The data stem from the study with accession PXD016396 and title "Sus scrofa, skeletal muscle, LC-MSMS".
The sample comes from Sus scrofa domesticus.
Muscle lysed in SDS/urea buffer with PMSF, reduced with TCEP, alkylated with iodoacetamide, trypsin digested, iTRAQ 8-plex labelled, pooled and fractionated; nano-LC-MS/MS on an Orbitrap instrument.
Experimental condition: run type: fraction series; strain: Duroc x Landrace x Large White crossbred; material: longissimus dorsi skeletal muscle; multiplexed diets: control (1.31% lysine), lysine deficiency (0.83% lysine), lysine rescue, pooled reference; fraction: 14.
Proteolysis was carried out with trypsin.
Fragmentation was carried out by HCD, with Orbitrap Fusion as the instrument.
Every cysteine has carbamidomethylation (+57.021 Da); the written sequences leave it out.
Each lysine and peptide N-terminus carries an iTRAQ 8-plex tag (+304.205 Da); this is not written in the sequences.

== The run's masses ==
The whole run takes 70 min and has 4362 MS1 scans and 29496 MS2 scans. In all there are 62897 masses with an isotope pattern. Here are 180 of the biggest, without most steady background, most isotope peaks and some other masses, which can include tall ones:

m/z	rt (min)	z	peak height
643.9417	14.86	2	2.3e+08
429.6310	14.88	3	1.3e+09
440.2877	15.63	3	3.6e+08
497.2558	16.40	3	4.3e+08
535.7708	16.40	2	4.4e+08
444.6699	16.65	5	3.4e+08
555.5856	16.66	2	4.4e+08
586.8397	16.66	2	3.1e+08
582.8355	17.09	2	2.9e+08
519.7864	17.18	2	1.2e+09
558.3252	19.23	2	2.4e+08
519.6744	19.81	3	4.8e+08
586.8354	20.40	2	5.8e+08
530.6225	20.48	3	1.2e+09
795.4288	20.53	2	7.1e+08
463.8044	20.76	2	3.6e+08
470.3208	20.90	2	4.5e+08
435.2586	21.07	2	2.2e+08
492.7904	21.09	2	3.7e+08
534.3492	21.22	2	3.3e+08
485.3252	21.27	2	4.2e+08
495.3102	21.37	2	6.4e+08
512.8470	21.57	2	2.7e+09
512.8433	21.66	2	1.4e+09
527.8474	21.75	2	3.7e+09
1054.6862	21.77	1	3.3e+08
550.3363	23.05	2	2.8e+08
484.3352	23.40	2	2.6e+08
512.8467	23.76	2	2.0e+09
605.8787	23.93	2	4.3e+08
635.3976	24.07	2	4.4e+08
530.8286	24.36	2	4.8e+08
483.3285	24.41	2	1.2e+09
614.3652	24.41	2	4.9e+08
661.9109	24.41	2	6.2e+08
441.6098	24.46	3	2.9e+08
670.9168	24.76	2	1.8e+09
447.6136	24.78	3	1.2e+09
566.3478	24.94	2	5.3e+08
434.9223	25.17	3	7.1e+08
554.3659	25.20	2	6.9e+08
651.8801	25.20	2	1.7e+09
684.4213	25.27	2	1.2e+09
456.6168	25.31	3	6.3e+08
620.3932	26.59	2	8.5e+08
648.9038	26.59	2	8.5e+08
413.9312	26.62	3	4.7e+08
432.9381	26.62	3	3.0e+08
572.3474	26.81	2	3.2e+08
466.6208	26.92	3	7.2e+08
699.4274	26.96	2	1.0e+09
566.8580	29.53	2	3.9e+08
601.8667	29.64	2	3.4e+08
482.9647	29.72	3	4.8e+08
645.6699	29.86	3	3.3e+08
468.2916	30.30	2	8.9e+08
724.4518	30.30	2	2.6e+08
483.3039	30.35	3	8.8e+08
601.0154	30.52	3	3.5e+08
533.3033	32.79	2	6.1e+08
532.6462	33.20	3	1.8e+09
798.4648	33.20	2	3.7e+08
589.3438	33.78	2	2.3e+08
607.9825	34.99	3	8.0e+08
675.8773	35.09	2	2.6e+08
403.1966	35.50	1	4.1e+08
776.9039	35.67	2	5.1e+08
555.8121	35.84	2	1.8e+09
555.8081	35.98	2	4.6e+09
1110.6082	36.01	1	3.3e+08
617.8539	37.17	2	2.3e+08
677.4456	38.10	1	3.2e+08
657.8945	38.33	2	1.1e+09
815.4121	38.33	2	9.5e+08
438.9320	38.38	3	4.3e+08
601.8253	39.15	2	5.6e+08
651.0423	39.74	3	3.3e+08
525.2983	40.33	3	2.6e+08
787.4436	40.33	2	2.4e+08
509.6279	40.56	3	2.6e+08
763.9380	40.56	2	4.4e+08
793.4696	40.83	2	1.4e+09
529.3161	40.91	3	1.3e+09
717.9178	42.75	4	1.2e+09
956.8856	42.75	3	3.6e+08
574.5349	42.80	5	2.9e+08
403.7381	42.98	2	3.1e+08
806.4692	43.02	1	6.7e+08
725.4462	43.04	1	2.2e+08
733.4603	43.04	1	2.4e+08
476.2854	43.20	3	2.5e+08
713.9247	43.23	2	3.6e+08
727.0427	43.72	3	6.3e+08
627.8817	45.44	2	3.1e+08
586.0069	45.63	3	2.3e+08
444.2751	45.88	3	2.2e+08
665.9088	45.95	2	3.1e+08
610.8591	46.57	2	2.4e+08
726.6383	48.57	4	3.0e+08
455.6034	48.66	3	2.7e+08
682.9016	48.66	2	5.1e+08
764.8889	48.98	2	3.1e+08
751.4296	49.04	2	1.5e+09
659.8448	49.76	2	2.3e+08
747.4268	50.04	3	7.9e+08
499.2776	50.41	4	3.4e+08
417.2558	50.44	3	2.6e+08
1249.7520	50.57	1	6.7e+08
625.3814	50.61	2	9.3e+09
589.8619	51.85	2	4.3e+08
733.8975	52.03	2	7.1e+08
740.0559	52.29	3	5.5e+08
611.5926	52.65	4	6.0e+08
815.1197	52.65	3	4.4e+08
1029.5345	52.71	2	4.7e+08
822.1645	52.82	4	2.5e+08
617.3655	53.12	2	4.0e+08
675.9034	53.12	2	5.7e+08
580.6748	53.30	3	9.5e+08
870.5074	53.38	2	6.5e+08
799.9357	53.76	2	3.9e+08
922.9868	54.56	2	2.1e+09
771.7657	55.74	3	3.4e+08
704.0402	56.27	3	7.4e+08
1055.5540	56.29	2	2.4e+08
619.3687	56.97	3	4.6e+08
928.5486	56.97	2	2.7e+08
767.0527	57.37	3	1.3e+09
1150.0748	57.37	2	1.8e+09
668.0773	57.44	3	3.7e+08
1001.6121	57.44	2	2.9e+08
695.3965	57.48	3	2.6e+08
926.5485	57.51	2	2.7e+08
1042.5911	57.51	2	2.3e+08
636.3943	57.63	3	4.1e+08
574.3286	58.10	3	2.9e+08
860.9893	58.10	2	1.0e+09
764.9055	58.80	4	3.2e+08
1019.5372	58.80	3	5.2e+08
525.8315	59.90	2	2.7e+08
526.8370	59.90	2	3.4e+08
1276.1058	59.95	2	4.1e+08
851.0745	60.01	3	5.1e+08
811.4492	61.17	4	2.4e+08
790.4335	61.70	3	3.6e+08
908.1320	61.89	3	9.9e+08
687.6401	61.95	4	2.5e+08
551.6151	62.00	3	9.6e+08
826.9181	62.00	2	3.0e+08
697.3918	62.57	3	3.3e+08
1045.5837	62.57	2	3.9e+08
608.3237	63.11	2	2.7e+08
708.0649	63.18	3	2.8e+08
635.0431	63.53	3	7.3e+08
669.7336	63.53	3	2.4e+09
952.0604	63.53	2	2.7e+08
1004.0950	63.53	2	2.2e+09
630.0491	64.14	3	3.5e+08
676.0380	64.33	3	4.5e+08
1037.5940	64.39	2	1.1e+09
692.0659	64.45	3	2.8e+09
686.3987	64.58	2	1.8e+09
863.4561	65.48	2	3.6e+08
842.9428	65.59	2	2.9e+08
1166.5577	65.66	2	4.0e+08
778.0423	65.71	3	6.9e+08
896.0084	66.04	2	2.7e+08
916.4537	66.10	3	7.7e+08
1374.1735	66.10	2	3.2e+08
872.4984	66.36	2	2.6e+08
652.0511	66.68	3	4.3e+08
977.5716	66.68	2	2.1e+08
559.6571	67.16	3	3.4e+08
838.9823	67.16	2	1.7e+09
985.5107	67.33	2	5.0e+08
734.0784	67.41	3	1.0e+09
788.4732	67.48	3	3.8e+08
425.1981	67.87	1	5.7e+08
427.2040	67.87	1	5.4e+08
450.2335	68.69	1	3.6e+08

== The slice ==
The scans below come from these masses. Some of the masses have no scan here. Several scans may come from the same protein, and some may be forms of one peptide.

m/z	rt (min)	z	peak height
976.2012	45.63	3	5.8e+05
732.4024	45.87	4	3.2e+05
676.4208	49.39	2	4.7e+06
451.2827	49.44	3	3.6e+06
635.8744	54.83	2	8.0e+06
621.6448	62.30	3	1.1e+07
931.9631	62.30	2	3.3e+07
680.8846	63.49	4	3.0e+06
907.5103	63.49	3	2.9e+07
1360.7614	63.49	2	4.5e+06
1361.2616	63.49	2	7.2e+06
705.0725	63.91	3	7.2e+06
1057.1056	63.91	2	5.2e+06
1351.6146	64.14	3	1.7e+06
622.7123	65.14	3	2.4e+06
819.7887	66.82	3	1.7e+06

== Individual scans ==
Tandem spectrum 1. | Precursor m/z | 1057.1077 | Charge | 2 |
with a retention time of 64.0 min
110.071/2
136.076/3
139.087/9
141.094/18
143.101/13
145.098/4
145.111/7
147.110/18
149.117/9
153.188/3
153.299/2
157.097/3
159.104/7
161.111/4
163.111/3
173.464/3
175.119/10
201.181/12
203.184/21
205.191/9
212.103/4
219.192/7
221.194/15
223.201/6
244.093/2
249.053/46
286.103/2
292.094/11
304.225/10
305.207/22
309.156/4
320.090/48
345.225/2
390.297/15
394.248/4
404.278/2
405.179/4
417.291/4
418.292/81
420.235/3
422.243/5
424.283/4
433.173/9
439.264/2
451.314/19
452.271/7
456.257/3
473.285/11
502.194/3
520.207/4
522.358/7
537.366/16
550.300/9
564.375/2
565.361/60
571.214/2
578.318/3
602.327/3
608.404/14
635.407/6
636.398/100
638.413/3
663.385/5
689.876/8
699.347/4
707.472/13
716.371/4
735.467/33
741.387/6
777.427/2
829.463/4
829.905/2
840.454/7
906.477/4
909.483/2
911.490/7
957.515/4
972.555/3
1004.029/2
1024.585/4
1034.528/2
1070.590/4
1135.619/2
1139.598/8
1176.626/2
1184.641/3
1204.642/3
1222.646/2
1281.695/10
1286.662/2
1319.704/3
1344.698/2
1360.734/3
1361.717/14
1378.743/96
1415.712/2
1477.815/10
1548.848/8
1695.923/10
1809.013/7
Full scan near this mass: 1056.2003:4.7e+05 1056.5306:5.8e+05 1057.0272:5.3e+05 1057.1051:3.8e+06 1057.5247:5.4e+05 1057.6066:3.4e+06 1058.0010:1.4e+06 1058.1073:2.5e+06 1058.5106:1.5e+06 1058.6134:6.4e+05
Possible sequences:
1. LFAVPPNLQLNEQGLR	99%
From: Collagen alpha-2(VI) chain (A0A480W6C8)
Matched peaks:
* 636.398 = b3
* 1378.743 = y12
* 565.361 = b2
* 735.467 = b4
* 537.366 = a2
* 608.404 = a3
* 1361.717 = y12-17
* 707.472 = a4
* 473.285 = y4
* 1281.695 = y11
* 175.119 = y1
* 1695.923 = y15
* 1477.815 = y13
* 550.300 = internal PPNLQ
* 689.876 = y12^2
* 1548.848 = y14
* 663.385 = internal PPNLQL
* 422.243 = internal PPNL
* 716.371 = y6
* 309.156 = internal PPN
* 1070.590 = y9
* 212.103 = internal PN
* 957.515 = y8
* 829.463 = y7
* 699.347 = y6-17
* 1360.734 = y12-18
* 1184.641 = y10
* 602.327 = y5
* 456.257 = y4-17
* 345.225 = y3
* 244.093 = internal NE

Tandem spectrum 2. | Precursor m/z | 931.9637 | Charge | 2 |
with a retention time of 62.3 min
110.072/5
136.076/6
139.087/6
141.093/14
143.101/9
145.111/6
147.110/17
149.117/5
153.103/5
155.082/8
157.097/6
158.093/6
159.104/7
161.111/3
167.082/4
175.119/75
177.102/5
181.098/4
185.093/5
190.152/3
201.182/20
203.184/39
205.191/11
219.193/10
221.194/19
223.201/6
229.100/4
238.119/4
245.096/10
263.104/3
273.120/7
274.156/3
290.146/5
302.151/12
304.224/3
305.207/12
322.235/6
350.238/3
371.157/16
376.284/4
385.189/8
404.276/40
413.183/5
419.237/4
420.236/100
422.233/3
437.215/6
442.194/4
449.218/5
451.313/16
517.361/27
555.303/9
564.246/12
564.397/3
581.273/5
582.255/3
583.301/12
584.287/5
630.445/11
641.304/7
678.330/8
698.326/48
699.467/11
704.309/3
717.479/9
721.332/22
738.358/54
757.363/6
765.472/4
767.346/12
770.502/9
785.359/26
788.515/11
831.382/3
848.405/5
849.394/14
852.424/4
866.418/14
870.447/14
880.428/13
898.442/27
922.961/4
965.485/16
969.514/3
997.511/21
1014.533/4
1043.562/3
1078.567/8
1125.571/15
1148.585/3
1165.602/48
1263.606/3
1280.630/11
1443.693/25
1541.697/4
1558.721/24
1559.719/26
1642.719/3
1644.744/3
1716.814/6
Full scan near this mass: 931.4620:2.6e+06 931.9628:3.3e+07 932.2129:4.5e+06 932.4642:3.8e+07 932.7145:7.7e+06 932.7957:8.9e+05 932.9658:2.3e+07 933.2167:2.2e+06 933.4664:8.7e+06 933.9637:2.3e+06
Possible sequences:
1. DYDSLVQPGFFDR	99%
From: Collagen alpha-2(VI) chain (A0A480W6C8)
Matched peaks:
* 420.236 = b1
* 175.119 = y1
* 738.358 = y6
* 1165.602 = y10
* 698.326 = b3
* 898.442 = b5
* 785.359 = b4
* 1443.693 = y12
* 721.332 = y6-17
* 997.511 = b6
* 965.485 = y8
* 1125.571 = b7
* 849.394 = y7-17
* 866.418 = y7
* 870.447 = a5
* 880.428 = b5-18
* 302.151 = internal PGF
* 767.346 = b4-18
* 564.246 = internal PGFFD
* 583.301 = b2
* 1280.630 = y11
* 555.303 = a2
* 1078.567 = y9
* 155.082 = internal PG
* 273.120 = y2-17
* 641.304 = y5
* 158.093 = y1-17
* 136.076 = Y immonium
* 757.363 = a4
* 437.215 = y3
* 584.287 = y4
* 290.146 = y2
* 449.218 = internal PGFF
* 848.405 = y7-18
* 922.961 = precursor-18^2
* 969.514 = a6
* 263.104 = internal FD
* 1148.585 = y10-17
* 1263.606 = y11-17

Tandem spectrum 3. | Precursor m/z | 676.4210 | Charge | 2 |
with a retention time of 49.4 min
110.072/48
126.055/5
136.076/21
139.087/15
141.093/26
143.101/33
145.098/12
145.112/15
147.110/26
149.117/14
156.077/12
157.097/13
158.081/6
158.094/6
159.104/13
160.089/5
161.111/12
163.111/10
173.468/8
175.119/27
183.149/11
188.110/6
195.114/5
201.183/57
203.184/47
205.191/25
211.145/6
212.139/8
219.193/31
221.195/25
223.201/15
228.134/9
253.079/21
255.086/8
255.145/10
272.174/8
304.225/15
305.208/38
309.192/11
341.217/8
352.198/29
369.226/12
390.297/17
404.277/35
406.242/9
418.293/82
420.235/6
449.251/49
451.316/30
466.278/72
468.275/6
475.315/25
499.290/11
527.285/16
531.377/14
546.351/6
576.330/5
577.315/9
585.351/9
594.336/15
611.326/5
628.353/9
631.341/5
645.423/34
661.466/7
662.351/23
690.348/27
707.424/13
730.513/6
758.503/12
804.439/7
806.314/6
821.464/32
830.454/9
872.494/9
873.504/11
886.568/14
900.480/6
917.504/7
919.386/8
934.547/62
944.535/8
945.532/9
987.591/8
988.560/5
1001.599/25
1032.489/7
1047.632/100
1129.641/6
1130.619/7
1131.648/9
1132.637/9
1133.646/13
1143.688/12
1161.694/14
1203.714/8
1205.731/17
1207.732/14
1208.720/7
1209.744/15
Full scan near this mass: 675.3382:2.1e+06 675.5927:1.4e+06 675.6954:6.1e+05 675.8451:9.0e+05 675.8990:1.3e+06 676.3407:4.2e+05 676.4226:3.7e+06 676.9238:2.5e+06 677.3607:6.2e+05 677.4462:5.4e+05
Possible sequences:
1. LLNIQPPPR	99%
From: NADH dehydrogenase [ubiquinone] iron-sulfur protein 2, mitochondrial (A0A480XQH6)
Matched peaks:
* 418.293 = b1
* 466.278 = y4
* 934.547 = y8
* 449.251 = y4-17
* 645.423 = b3
* 821.464 = y7
* 352.198 = y3-17
* 175.119 = y1
* 390.297 = a1
* 594.336 = y5
* 531.377 = b2
* 886.568 = b5
* 707.424 = y6
* 369.226 = y3
* 758.503 = b4
* 255.145 = y2-17
* 577.315 = y5-17
* 272.174 = y2
* 341.217 = internal LNI
* 804.439 = y7-17
* 917.504 = y8-17
* 730.513 = a4
* 158.094 = y1-17

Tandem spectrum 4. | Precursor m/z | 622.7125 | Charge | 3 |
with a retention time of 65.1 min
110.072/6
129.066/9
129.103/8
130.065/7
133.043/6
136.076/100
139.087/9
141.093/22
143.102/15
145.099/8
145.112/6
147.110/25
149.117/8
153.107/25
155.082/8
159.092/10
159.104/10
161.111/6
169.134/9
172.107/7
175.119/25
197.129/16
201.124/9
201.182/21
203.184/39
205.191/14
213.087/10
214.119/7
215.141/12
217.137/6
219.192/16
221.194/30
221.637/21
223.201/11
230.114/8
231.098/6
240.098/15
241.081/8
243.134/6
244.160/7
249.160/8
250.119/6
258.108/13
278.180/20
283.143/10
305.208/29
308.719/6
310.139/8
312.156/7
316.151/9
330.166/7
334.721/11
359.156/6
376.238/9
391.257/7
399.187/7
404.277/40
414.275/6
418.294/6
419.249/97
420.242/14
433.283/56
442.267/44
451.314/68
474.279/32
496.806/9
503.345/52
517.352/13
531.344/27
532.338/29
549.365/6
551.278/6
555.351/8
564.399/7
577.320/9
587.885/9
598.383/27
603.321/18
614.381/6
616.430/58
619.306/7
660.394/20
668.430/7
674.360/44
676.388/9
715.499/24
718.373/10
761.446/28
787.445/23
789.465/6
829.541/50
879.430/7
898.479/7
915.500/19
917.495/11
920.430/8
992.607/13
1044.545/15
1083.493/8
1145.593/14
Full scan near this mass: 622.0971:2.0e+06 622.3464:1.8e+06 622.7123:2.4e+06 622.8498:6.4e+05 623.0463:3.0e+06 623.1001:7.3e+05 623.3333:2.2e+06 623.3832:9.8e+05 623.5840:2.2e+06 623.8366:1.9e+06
Possible sequences:
1. VVLVNYIYFK	99%
From: Alpha-1-antichymotrypsin 2 (SERPINA3-2, A0A8D1FDI9)
Matched peaks:
* 136.076 = Y immonium
* 451.314 = y1
* 616.430 = b3
* 503.345 = b2
* 829.541 = b5
* 404.277 = b1
* 761.446 = y3
* 598.383 = y2
* 715.499 = b4
* 992.607 = b6

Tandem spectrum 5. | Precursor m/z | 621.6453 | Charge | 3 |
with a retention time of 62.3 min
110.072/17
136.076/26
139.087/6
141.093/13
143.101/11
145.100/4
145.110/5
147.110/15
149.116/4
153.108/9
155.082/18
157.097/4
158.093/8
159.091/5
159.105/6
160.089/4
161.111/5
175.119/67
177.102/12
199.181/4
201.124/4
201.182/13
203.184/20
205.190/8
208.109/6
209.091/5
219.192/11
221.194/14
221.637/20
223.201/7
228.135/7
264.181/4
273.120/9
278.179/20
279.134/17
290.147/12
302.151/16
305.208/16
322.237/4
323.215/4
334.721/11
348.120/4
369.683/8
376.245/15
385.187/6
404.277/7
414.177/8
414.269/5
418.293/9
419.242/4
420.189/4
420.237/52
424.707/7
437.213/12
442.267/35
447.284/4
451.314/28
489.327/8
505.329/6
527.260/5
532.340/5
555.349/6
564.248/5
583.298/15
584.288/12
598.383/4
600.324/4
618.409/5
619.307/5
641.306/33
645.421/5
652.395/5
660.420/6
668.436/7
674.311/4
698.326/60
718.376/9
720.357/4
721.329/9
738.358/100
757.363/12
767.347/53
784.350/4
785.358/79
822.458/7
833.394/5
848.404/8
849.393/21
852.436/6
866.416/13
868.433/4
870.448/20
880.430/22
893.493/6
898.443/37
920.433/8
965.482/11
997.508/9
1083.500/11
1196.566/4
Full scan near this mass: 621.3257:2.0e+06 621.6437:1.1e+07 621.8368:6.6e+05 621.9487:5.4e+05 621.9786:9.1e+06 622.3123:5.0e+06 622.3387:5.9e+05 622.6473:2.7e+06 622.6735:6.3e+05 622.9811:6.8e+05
Same neutral mass as scan 2, in a different charge state and at about the same time. Shared peaks include scan 2's y1, y2, y3, y4, y5, y6, y7 and y8.
Possible sequences:
1. DYDSLVQPGFFDR	99%
From: Collagen alpha-2(VI) chain (A0A480W6C8)
Matched peaks:
* 738.358 = y6
* 785.358 = b4
* 175.119 = y1
* 698.326 = b3
* 767.347 = b4-18
* 420.237 = b1
* 898.443 = b5
* 641.306 = y5
* 136.076 = Y immonium
* 880.430 = b5-18
* 849.393 = y7-17
* 870.448 = a5
* 155.082 = internal PG
* 302.151 = internal PGF
* 583.298 = b2
* 866.416 = y7
* 757.363 = a4
* 290.147 = y2
* 437.213 = y3
* 584.288 = y4
* 965.482 = y8
* 721.329 = y6-17
* 273.120 = y2-17
* 997.508 = b6
* 369.683 = y6^2
* 848.404 = y7-18
* 158.093 = y1-17
* 424.707 = y7-18^2
* 228.135 = internal VQ
* 564.248 = internal PGFFD
* 420.189 = y3-17
* 201.124 = internal SL
* 720.357 = y6-18
Likely interfering peptide: HILIYSDVSLEDR (3+), giving y5 619.307, b3 668.436, y6 718.376, y7 833.394, y8 920.433, y9 1083.500

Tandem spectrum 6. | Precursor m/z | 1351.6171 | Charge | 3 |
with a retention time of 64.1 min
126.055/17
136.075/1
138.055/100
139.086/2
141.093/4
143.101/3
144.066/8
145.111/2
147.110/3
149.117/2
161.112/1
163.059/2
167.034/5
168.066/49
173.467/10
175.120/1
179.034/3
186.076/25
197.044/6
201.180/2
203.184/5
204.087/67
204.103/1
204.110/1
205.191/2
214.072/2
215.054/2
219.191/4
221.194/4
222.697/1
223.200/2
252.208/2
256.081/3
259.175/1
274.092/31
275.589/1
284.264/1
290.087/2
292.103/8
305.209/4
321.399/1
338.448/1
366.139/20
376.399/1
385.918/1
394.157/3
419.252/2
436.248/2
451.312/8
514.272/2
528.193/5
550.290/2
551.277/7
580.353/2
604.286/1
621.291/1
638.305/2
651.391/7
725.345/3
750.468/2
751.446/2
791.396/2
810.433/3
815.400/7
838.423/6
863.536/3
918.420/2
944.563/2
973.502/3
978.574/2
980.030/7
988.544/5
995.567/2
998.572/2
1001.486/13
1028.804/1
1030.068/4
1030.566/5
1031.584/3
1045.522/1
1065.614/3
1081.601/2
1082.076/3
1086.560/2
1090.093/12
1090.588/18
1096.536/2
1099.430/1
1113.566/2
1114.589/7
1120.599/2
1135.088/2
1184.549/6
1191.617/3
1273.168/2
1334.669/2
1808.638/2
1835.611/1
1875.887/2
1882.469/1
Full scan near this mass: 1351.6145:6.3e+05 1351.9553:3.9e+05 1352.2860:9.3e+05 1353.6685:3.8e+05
Possible sequences:
1. N(+2075.73)MTLFSDLVAEK via the M+1 peak	90%
From: Collagen alpha-2(VI) chain (A0A480W6C8)
Matched peaks:
* 138.055 = ox HexNAc fragment
* 204.087 = ox HexNAc
* 168.066 = ox HexNAc-2H2O
* 274.092 = ox NeuAc-H2O
* 186.076 = ox HexNAc-H2O
* 366.139 = ox HexHexNAc
* 1090.588 = Y1^2 iso1
* 1090.093 = Y1^2
* 451.312 = y1
* 292.103 = ox NeuAc
* 144.066 = ox HexNAc fragment
* 651.391 = y3
* 988.544 = Y0^2
* 528.193 = ox Hex2HexNAc
* 305.209 = tag ion
* 1191.617 = Y2^2
* 1065.614 = y7
* 863.536 = y5
* 1113.566 = b7
* 750.468 = y4
* 978.574 = y6
* 550.290 = b2
* 419.252 = b1
* 1096.536 = b7-17
* 580.353 = y2

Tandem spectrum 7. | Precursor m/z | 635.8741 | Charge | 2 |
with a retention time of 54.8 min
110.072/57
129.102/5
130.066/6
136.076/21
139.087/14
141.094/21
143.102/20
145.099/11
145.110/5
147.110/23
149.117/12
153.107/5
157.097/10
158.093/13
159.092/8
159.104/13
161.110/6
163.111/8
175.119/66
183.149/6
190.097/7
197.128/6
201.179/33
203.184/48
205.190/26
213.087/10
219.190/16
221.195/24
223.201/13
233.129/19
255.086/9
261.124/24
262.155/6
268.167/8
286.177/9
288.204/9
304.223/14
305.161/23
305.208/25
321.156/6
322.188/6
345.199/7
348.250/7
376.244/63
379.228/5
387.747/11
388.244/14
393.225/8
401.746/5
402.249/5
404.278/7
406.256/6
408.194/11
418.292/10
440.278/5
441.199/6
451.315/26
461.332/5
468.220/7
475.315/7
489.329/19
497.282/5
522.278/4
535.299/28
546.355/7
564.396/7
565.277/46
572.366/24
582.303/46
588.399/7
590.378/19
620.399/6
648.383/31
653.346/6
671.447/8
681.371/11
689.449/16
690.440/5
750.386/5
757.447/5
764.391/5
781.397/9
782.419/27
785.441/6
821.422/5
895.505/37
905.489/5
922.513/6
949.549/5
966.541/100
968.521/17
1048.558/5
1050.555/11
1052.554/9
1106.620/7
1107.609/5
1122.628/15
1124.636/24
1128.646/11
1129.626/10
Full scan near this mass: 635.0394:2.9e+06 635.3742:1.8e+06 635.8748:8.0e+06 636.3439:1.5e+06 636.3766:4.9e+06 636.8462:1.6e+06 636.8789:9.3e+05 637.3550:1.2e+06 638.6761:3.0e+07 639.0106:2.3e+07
Possible sequences:
1. ALTVPYFR	99%
From: Alpha-1-antichymotrypsin 2 (SERPINA3-2, A0A8D1FDI9)
Matched peaks:
* 175.119 = y1
* 376.244 = b1
* 565.277 = y4-17
* 582.303 = y4
* 895.505 = y7
* 782.419 = y6
* 572.366 = b3-18
* 305.161 = y2-17
* 136.076 = Y immonium
* 590.378 = b3
* 489.329 = b2
* 689.449 = b4
* 158.093 = y1-17
* 681.371 = y5
* 408.194 = internal PYF
* 671.447 = b4-18
* 348.250 = a1
* 468.220 = y3-17
* 322.188 = y2
* 949.549 = b6
* 461.332 = a2

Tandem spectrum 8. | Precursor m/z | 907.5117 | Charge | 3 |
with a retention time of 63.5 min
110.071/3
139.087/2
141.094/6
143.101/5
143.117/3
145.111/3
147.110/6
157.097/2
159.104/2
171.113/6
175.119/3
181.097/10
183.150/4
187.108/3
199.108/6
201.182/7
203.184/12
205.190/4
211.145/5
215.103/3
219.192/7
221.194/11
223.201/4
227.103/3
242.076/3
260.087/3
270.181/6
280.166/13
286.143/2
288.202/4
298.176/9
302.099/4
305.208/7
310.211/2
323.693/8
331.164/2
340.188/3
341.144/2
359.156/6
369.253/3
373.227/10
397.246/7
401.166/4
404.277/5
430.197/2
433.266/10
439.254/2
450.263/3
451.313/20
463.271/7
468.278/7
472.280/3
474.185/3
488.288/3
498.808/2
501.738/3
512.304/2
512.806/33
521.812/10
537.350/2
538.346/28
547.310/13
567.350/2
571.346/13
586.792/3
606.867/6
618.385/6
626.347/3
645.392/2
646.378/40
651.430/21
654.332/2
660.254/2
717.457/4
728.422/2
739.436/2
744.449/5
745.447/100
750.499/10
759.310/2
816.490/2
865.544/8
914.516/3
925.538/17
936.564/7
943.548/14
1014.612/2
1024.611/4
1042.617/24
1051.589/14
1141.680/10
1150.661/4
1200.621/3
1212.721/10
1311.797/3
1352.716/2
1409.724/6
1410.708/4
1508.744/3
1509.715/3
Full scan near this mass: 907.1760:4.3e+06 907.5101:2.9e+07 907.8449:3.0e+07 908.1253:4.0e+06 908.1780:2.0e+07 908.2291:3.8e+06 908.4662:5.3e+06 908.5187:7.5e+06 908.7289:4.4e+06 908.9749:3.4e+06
Possible sequences:
1. QNVVPTVVAVGSDVDADVLSK	99%
From: Collagen alpha-2(VI) chain (A0A480W6C8)
Matched peaks:
* 745.447 = b4
* 646.378 = b3
* 538.346 = y2
* 1042.617 = b7
* 651.430 = y3
* 451.313 = y1
* 925.538 = b6-18
* 1051.589 = y7
* 943.548 = b6
* 547.310 = b2
* 280.166 = internal VPT-18
* 1141.680 = b8
* 1212.721 = b9
* 750.499 = y4
* 433.266 = b1
* 181.097 = internal PT-18
* 298.176 = internal VPT
* 936.564 = y6
* 397.246 = internal VVPT
* 468.278 = internal PTVVA
* 1409.724 = y11
* 199.108 = internal PT
* 171.113 = internal VA
* 270.181 = internal VVA
* 618.385 = a3
* 359.156 = internal VGSD
* 1150.661 = y8
* 717.457 = a4
* 401.166 = internal DVDA
* 302.099 = internal DAD
* 1024.611 = b7-18
* 143.117 = internal VA-28
* 1311.797 = b10
* 260.087 = internal GSD
* 187.108 = internal DV-28
* 242.076 = internal GSD-18
* 215.103 = internal DV
* 157.097 = internal VG
* 1352.716 = y10
* 567.350 = internal PTVVAV
* 728.422 = b4-17

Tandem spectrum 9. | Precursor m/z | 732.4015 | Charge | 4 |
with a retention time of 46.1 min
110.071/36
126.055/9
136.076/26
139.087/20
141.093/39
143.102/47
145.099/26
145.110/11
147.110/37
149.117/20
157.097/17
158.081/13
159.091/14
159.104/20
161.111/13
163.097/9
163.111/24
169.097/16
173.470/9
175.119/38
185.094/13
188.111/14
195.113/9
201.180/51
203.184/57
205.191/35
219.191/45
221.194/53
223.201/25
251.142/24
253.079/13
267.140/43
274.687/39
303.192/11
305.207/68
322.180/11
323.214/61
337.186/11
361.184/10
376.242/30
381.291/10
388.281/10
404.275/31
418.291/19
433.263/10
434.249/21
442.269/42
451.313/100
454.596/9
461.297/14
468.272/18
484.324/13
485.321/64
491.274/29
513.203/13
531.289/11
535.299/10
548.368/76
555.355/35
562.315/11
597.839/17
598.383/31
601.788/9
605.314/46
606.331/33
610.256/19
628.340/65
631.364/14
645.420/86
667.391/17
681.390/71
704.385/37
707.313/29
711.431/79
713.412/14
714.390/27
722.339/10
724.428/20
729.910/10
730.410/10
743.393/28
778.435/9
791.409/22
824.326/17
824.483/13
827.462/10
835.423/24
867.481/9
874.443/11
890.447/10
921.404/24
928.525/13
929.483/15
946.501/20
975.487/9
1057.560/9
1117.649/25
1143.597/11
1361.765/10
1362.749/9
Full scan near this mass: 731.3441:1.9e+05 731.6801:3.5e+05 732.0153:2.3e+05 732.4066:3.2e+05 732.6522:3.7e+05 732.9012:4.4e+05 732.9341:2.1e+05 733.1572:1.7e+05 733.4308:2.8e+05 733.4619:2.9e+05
Possible sequences:
1. ETAHWKPPPWNDVDPPK	99%
From: NADH dehydrogenase [ubiquinone] iron-sulfur protein 2, mitochondrial (A0A480XQH6)
Matched peaks:
* 451.313 = y1
* 645.420 = y3
* 548.368 = y2
* 681.390 = b6^2
* 323.214 = y3^2
* 274.687 = y2^2
* 110.071 = H immonium
* 606.331 = b3
* 707.313 = internal PPPWND
* 743.393 = b4
* 434.249 = b1
* 610.256 = internal PPWND
* 929.483 = b5
* 159.091 = W immonium
* 513.203 = internal PWND
* 730.410 = b7^2 iso1
* 729.910 = b7^2
* 1361.765 = b6
* 535.299 = b2
* 454.596 = b6^3
* 778.435 = b8^2

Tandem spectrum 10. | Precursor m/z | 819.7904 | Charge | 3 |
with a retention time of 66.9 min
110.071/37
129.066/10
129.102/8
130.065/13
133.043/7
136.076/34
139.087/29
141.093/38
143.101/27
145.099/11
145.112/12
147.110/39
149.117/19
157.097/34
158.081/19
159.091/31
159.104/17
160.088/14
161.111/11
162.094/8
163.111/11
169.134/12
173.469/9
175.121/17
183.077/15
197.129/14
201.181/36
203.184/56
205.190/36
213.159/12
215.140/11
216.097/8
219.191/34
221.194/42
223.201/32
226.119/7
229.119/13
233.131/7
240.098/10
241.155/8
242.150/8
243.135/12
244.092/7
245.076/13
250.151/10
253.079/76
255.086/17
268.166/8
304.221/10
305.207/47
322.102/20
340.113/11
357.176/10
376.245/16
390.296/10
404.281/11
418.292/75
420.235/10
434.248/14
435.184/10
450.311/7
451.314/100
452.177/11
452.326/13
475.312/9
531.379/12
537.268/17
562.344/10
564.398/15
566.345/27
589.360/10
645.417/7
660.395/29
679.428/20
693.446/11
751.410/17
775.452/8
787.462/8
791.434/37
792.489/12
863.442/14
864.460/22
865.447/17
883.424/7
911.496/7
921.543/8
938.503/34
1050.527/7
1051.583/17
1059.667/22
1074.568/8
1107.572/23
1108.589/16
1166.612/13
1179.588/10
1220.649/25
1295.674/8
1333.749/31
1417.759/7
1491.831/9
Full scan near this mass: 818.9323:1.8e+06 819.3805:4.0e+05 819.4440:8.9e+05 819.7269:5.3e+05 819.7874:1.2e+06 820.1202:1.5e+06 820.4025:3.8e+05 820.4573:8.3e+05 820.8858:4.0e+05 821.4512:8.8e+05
Possible sequences:
1. LGNAMFIDEQLELLDK	99%
From: a variant or close relative of Alpha-1-antichymotrypsin 2 (SERPINA3-2, A0A8D1FDI9)
Matched peaks:
* 451.314 = y1
* 418.292 = b1
* 791.434 = b5
* 938.503 = b6
* 660.395 = b4
* 566.345 = y2
* 679.428 = y3
* 1051.583 = b7
* 751.410 = y10-18^2
* 1166.612 = b8
* 390.296 = a1
* 589.360 = b3
* 475.312 = b2
* 1295.674 = b9
* 921.543 = y5

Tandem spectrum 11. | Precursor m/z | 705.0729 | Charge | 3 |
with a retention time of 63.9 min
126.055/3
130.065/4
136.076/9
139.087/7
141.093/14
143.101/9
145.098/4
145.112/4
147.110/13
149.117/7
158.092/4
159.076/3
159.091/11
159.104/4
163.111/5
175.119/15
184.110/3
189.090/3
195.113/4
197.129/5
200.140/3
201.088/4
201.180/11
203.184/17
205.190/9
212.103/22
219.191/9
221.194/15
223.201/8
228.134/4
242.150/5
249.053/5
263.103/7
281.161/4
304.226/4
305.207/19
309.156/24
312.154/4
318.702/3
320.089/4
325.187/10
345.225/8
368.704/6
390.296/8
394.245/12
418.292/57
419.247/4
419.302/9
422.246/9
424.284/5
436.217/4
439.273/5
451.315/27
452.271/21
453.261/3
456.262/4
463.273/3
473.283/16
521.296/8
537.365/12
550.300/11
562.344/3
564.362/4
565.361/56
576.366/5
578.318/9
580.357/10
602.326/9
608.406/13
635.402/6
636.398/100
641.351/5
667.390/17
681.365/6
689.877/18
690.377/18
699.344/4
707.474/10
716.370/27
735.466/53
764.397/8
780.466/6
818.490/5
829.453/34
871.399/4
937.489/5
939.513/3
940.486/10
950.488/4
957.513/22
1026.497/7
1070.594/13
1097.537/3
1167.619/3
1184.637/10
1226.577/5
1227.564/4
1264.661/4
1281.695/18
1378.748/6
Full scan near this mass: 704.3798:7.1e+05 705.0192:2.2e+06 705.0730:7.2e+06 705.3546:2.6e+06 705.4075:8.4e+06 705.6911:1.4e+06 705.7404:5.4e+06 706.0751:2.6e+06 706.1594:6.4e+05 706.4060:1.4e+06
Same neutral mass as scan 1, at another charge and at about the same time. Recurring here: that scan's y6, y7, y8, y9, y10, y11, y12 and y12^2.
Possible sequences:
1. LFAVPPNLQLNEQGLR	99%
From: Collagen alpha-2(VI) chain (A0A480W6C8)
Matched peaks:
* 636.398 = b3
* 418.292 = b1
* 565.361 = b2
* 735.466 = b4
* 829.453 = y7
* 716.370 = y6
* 309.156 = internal PPN
* 212.103 = internal PN
* 957.513 = y8
* 690.377 = y12^2 iso1
* 689.877 = y12^2
* 1281.695 = y11
* 473.283 = y4
* 175.119 = y1
* 608.406 = a3
* 1070.594 = y9
* 537.365 = a2
* 550.300 = internal PPNLQ
* 940.486 = y8-17
* 325.187 = internal PNL
* 1184.637 = y10
* 707.474 = a4
* 602.326 = y5
* 345.225 = y3
* 1378.748 = y12
* 681.365 = y12-17^2
* 641.351 = y11^2
* 242.150 = internal LQ
* 197.129 = internal VP
* 699.344 = y6-17
* 158.092 = y1-17
* 1264.661 = y11-17
* 456.262 = y4-17
* 195.113 = internal PP
* 228.134 = internal NL
* 200.140 = internal NL-28
* 184.110 = internal PN-28
* 1167.619 = y10-17

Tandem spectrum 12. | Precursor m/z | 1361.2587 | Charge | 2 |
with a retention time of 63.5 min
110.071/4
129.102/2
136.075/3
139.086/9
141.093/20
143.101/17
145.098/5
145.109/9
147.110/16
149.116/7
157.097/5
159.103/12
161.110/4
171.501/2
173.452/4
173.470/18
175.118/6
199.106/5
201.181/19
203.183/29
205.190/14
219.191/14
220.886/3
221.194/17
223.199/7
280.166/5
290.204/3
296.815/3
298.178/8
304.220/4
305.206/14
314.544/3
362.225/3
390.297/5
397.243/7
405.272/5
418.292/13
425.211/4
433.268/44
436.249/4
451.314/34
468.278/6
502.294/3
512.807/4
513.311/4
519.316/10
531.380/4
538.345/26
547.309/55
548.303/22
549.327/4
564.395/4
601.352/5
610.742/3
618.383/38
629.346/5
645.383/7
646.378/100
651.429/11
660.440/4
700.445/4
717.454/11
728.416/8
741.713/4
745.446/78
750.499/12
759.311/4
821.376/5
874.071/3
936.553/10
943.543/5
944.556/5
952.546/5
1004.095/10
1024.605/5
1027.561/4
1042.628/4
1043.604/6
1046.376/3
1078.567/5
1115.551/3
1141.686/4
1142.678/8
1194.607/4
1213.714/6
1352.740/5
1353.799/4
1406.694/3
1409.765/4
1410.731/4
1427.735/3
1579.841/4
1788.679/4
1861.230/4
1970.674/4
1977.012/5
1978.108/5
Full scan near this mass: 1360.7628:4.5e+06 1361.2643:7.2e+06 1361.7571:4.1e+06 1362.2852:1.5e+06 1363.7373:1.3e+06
Possible sequences:
1. QNVVPTVVAVGSDVDADVLSK via the M+1 peak	99%
From: Collagen alpha-2(VI) chain (A0A480W6C8)
Matched peaks:
* 646.378 = b3
* 745.446 = b4
* 547.309 = b2
* 433.268 = b1
* 618.383 = a3
* 451.314 = y1
* 538.345 = y2
* 750.499 = y4
* 717.454 = a4
* 651.429 = y3
* 936.553 = y6
* 519.316 = a2
* 728.416 = b4-17
* 397.243 = internal VVPT
* 468.278 = internal PTVVA
* 157.097 = internal VG
* 629.346 = b3-17
* 199.106 = internal PT
* 405.272 = a1
* 1024.605 = b7-18
* 943.543 = b6
* 1141.686 = b8
* 1579.841 = y13
* 129.102 = internal VG-28

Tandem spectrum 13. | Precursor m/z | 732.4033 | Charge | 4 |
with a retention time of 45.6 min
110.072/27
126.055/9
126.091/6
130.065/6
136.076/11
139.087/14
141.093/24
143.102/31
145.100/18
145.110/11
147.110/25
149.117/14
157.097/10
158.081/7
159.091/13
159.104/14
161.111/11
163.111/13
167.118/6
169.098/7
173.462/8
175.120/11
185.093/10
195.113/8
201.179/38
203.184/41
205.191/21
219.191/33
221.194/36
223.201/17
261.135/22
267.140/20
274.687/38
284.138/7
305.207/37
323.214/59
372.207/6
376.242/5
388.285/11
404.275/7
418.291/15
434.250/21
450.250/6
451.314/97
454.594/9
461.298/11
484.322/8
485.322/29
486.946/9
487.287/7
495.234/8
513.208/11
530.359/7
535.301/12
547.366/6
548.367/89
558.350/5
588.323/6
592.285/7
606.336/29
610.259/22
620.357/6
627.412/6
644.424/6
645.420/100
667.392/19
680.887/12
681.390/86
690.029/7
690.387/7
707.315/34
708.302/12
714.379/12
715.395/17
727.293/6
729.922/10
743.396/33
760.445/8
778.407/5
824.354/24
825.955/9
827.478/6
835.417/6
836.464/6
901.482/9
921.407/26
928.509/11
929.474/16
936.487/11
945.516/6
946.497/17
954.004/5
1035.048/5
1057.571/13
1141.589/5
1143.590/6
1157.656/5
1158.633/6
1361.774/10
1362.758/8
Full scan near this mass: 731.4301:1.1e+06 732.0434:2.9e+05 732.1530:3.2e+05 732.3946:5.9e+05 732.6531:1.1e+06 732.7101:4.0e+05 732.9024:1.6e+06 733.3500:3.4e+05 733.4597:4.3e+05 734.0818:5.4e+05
The same precursor as scan 9. The peaks in common include scan 9's b6^2, b6^3, b7^2, y1, y2, y2^2, y3 and y3^2.
Possible sequences:
1. ETAHWKPPPWNDVDPPK	99%
From: NADH dehydrogenase [ubiquinone] iron-sulfur protein 2, mitochondrial (A0A480XQH6)
Matched peaks:
* 645.420 = y3
* 451.314 = y1
* 548.367 = y2
* 681.390 = b6^2
* 323.214 = y3^2
* 274.687 = y2^2
* 707.315 = internal PPPWND
* 743.396 = b4
* 606.336 = b3
* 110.072 = H immonium
* 610.259 = internal PPWND
* 434.250 = b1
* 715.395 = a4
* 929.474 = b5
* 159.091 = W immonium
* 535.301 = b2
* 513.208 = internal PWND
* 729.922 = b7^2
* 1361.774 = b6
* 901.482 = a5
* 486.946 = b7^3
* 454.594 = b6^3
* 195.113 = internal PP
* 760.445 = y4
* 495.234 = internal PPWN
* 690.029 = b12^3
* 592.285 = internal PPPWN
* 284.138 = internal PW
* 530.359 = y2-18
* 588.323 = b3-18
* 627.412 = y3-18
* 167.118 = internal PP-28
* 827.478 = internal AHWK
* 1141.589 = b14^2

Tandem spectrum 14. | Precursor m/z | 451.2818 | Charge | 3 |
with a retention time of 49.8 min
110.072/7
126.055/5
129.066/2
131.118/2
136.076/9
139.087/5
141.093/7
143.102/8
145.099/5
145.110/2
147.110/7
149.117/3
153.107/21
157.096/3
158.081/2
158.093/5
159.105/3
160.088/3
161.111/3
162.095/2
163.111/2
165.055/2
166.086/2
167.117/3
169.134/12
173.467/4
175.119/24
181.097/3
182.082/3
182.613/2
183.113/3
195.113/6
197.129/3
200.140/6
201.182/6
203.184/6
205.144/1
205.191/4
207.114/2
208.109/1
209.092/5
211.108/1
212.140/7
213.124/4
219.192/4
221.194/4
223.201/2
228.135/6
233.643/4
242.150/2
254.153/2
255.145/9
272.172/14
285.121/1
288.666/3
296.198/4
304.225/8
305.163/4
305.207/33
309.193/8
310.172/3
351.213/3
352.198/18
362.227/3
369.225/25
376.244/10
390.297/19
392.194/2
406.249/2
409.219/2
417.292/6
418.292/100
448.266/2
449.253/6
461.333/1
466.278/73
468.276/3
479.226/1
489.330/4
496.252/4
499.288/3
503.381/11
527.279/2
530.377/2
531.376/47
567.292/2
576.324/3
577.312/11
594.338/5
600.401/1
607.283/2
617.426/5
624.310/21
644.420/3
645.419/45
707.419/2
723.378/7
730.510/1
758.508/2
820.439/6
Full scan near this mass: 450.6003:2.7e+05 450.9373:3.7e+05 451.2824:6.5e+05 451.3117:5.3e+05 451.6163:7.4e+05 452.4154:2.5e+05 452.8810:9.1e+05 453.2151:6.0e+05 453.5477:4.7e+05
The same neutral mass as scan 3, at another charge and at about the same time. Shared peaks include that scan's b3, b4, y1, y2, y3, y4, y5 and y6.
Possible sequences:
1. LLNIQPPPR	99%
From: NADH dehydrogenase [ubiquinone] iron-sulfur protein 2, mitochondrial (A0A480XQH6)
Matched peaks:
* 466.278 = y4
* 531.376 = b2
* 645.419 = b3
* 369.225 = y3
* 175.119 = y1
* 352.198 = y3-17
* 272.172 = y2
* 577.312 = y5-17
* 503.381 = a2
* 255.145 = y2-17
* 195.113 = internal PP
* 228.135 = internal LN
* 449.253 = y4-17
* 200.140 = internal LN-28
* 594.338 = y5
* 158.093 = y1-17
* 617.426 = a3
* 233.643 = y4^2
* 351.213 = y3-18
* 167.117 = internal PP-28
* 707.419 = y6
* 758.508 = b4
* 448.266 = y4-18
* 242.150 = internal IQ
* 730.510 = a4

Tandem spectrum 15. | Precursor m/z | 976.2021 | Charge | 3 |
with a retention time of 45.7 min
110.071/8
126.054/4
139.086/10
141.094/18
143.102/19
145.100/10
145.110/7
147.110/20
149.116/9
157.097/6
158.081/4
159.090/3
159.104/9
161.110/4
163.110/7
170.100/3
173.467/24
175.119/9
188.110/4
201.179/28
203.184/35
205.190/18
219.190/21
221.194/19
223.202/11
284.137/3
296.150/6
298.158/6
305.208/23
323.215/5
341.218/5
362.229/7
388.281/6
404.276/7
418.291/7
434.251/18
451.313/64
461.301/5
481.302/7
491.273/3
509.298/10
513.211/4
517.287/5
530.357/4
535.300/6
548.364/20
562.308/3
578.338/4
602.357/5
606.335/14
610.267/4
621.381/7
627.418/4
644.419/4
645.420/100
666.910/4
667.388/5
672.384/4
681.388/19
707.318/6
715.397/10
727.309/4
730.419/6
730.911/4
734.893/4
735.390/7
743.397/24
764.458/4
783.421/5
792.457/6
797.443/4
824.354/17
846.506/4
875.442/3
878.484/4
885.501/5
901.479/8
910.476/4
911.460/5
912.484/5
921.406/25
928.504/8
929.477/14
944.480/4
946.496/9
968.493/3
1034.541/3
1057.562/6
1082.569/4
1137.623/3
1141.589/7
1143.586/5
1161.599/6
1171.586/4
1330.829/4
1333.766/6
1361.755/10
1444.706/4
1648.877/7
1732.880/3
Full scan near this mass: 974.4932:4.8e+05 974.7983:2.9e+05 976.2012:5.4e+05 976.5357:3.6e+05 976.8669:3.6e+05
Same neutral mass as scan 13, at another charge and at about the same time. The peaks in common include scan 13's b5, b6, b6^2, b14^2, y1, y2, y3 and y3^2.
Possible sequences:
1. ETAHWKPPPWNDVDPPK	99%
From: NADH dehydrogenase [ubiquinone] iron-sulfur protein 2, mitochondrial (A0A480XQH6)
Matched peaks:
* 645.420 = y3
* 451.313 = y1
* 743.397 = b4
* 548.364 = y2
* 681.388 = b6^2
* 434.251 = b1
* 606.335 = b3
* 929.477 = b5
* 1361.755 = b6
* 715.397 = a4
* 901.479 = a5
* 110.071 = H immonium
* 1141.589 = b14^2
* 535.300 = b2
* 911.460 = b5-18
* 323.215 = y3^2
* 517.287 = b2-18
* 783.421 = y11^2
* 530.357 = y2-18
* 578.338 = a3
* 734.893 = y10^2
* 672.384 = b6-18^2
* 159.090 = W immonium
* 1034.541 = b12^2

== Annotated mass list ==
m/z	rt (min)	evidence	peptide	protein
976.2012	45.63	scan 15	ETAHWKPPPWNDVDPPK	NADH dehydrogenase [ubiquinone] iron-sulfur protein 2, mitochondrial (A0A480XQH6)
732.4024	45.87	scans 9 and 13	ETAHWKPPPWNDVDPPK	NADH dehydrogenase [ubiquinone] iron-sulfur protein 2, mitochondrial (A0A480XQH6)
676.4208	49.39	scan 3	LLNIQPPPR	NADH dehydrogenase [ubiquinone] iron-sulfur protein 2, mitochondrial (A0A480XQH6)
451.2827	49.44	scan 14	LLNIQPPPR	NADH dehydrogenase [ubiquinone] iron-sulfur protein 2, mitochondrial (A0A480XQH6)
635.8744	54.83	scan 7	ALTVPYFR	SERPINA3-2
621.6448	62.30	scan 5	DYDSLVQPGFFDR	Collagen alpha-2(VI) chain (A0A480W6C8)
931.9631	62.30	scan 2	DYDSLVQPGFFDR	Collagen alpha-2(VI) chain (A0A480W6C8)
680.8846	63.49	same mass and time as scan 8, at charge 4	QNVVPTVVAVGSDVDADVLSK	Collagen alpha-2(VI) chain (A0A480W6C8)
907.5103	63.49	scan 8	QNVVPTVVAVGSDVDADVLSK	Collagen alpha-2(VI) chain (A0A480W6C8)
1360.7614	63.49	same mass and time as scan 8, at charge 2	QNVVPTVVAVGSDVDADVLSK	Collagen alpha-2(VI) chain (A0A480W6C8)
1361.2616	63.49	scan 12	QNVVPTVVAVGSDVDADVLSK via the M+1 peak	Collagen alpha-2(VI) chain (A0A480W6C8)
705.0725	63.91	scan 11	LFAVPPNLQLNEQGLR	Collagen alpha-2(VI) chain (A0A480W6C8)
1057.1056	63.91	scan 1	LFAVPPNLQLNEQGLR	Collagen alpha-2(VI) chain (A0A480W6C8)
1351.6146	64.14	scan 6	N(+2075.73)MTLFSDLVAEK via the M+1 peak	Collagen alpha-2(VI) chain (A0A480W6C8)
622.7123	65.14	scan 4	VVLVNYIYFK	SERPINA3-2
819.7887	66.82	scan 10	LGNAMFIDEQLELLDK	a variant or close relative of SERPINA3-2

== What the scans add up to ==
- Scans 1, 2, 5, 6, 8, 11 and 12: 4 peptides of Collagen alpha-2(VI) chain (A0A480W6C8). These scans cover residues 195-210, 793-804, 975-995 and 1009-1021 of its 1027 residues.
- Scans 3, 9, 13, 14 and 15: 2 peptides of NADH dehydrogenase [ubiquinone] iron-sulfur protein 2, mitochondrial (A0A480XQH6). These scans cover residues 112-128 and 213-221 of its 518 residues.
- Scans 4, 7 and 10: 3 peptides of Alpha-1-antichymotrypsin 2 (SERPINA3-2, A0A8D1FDI9) or of its close relatives.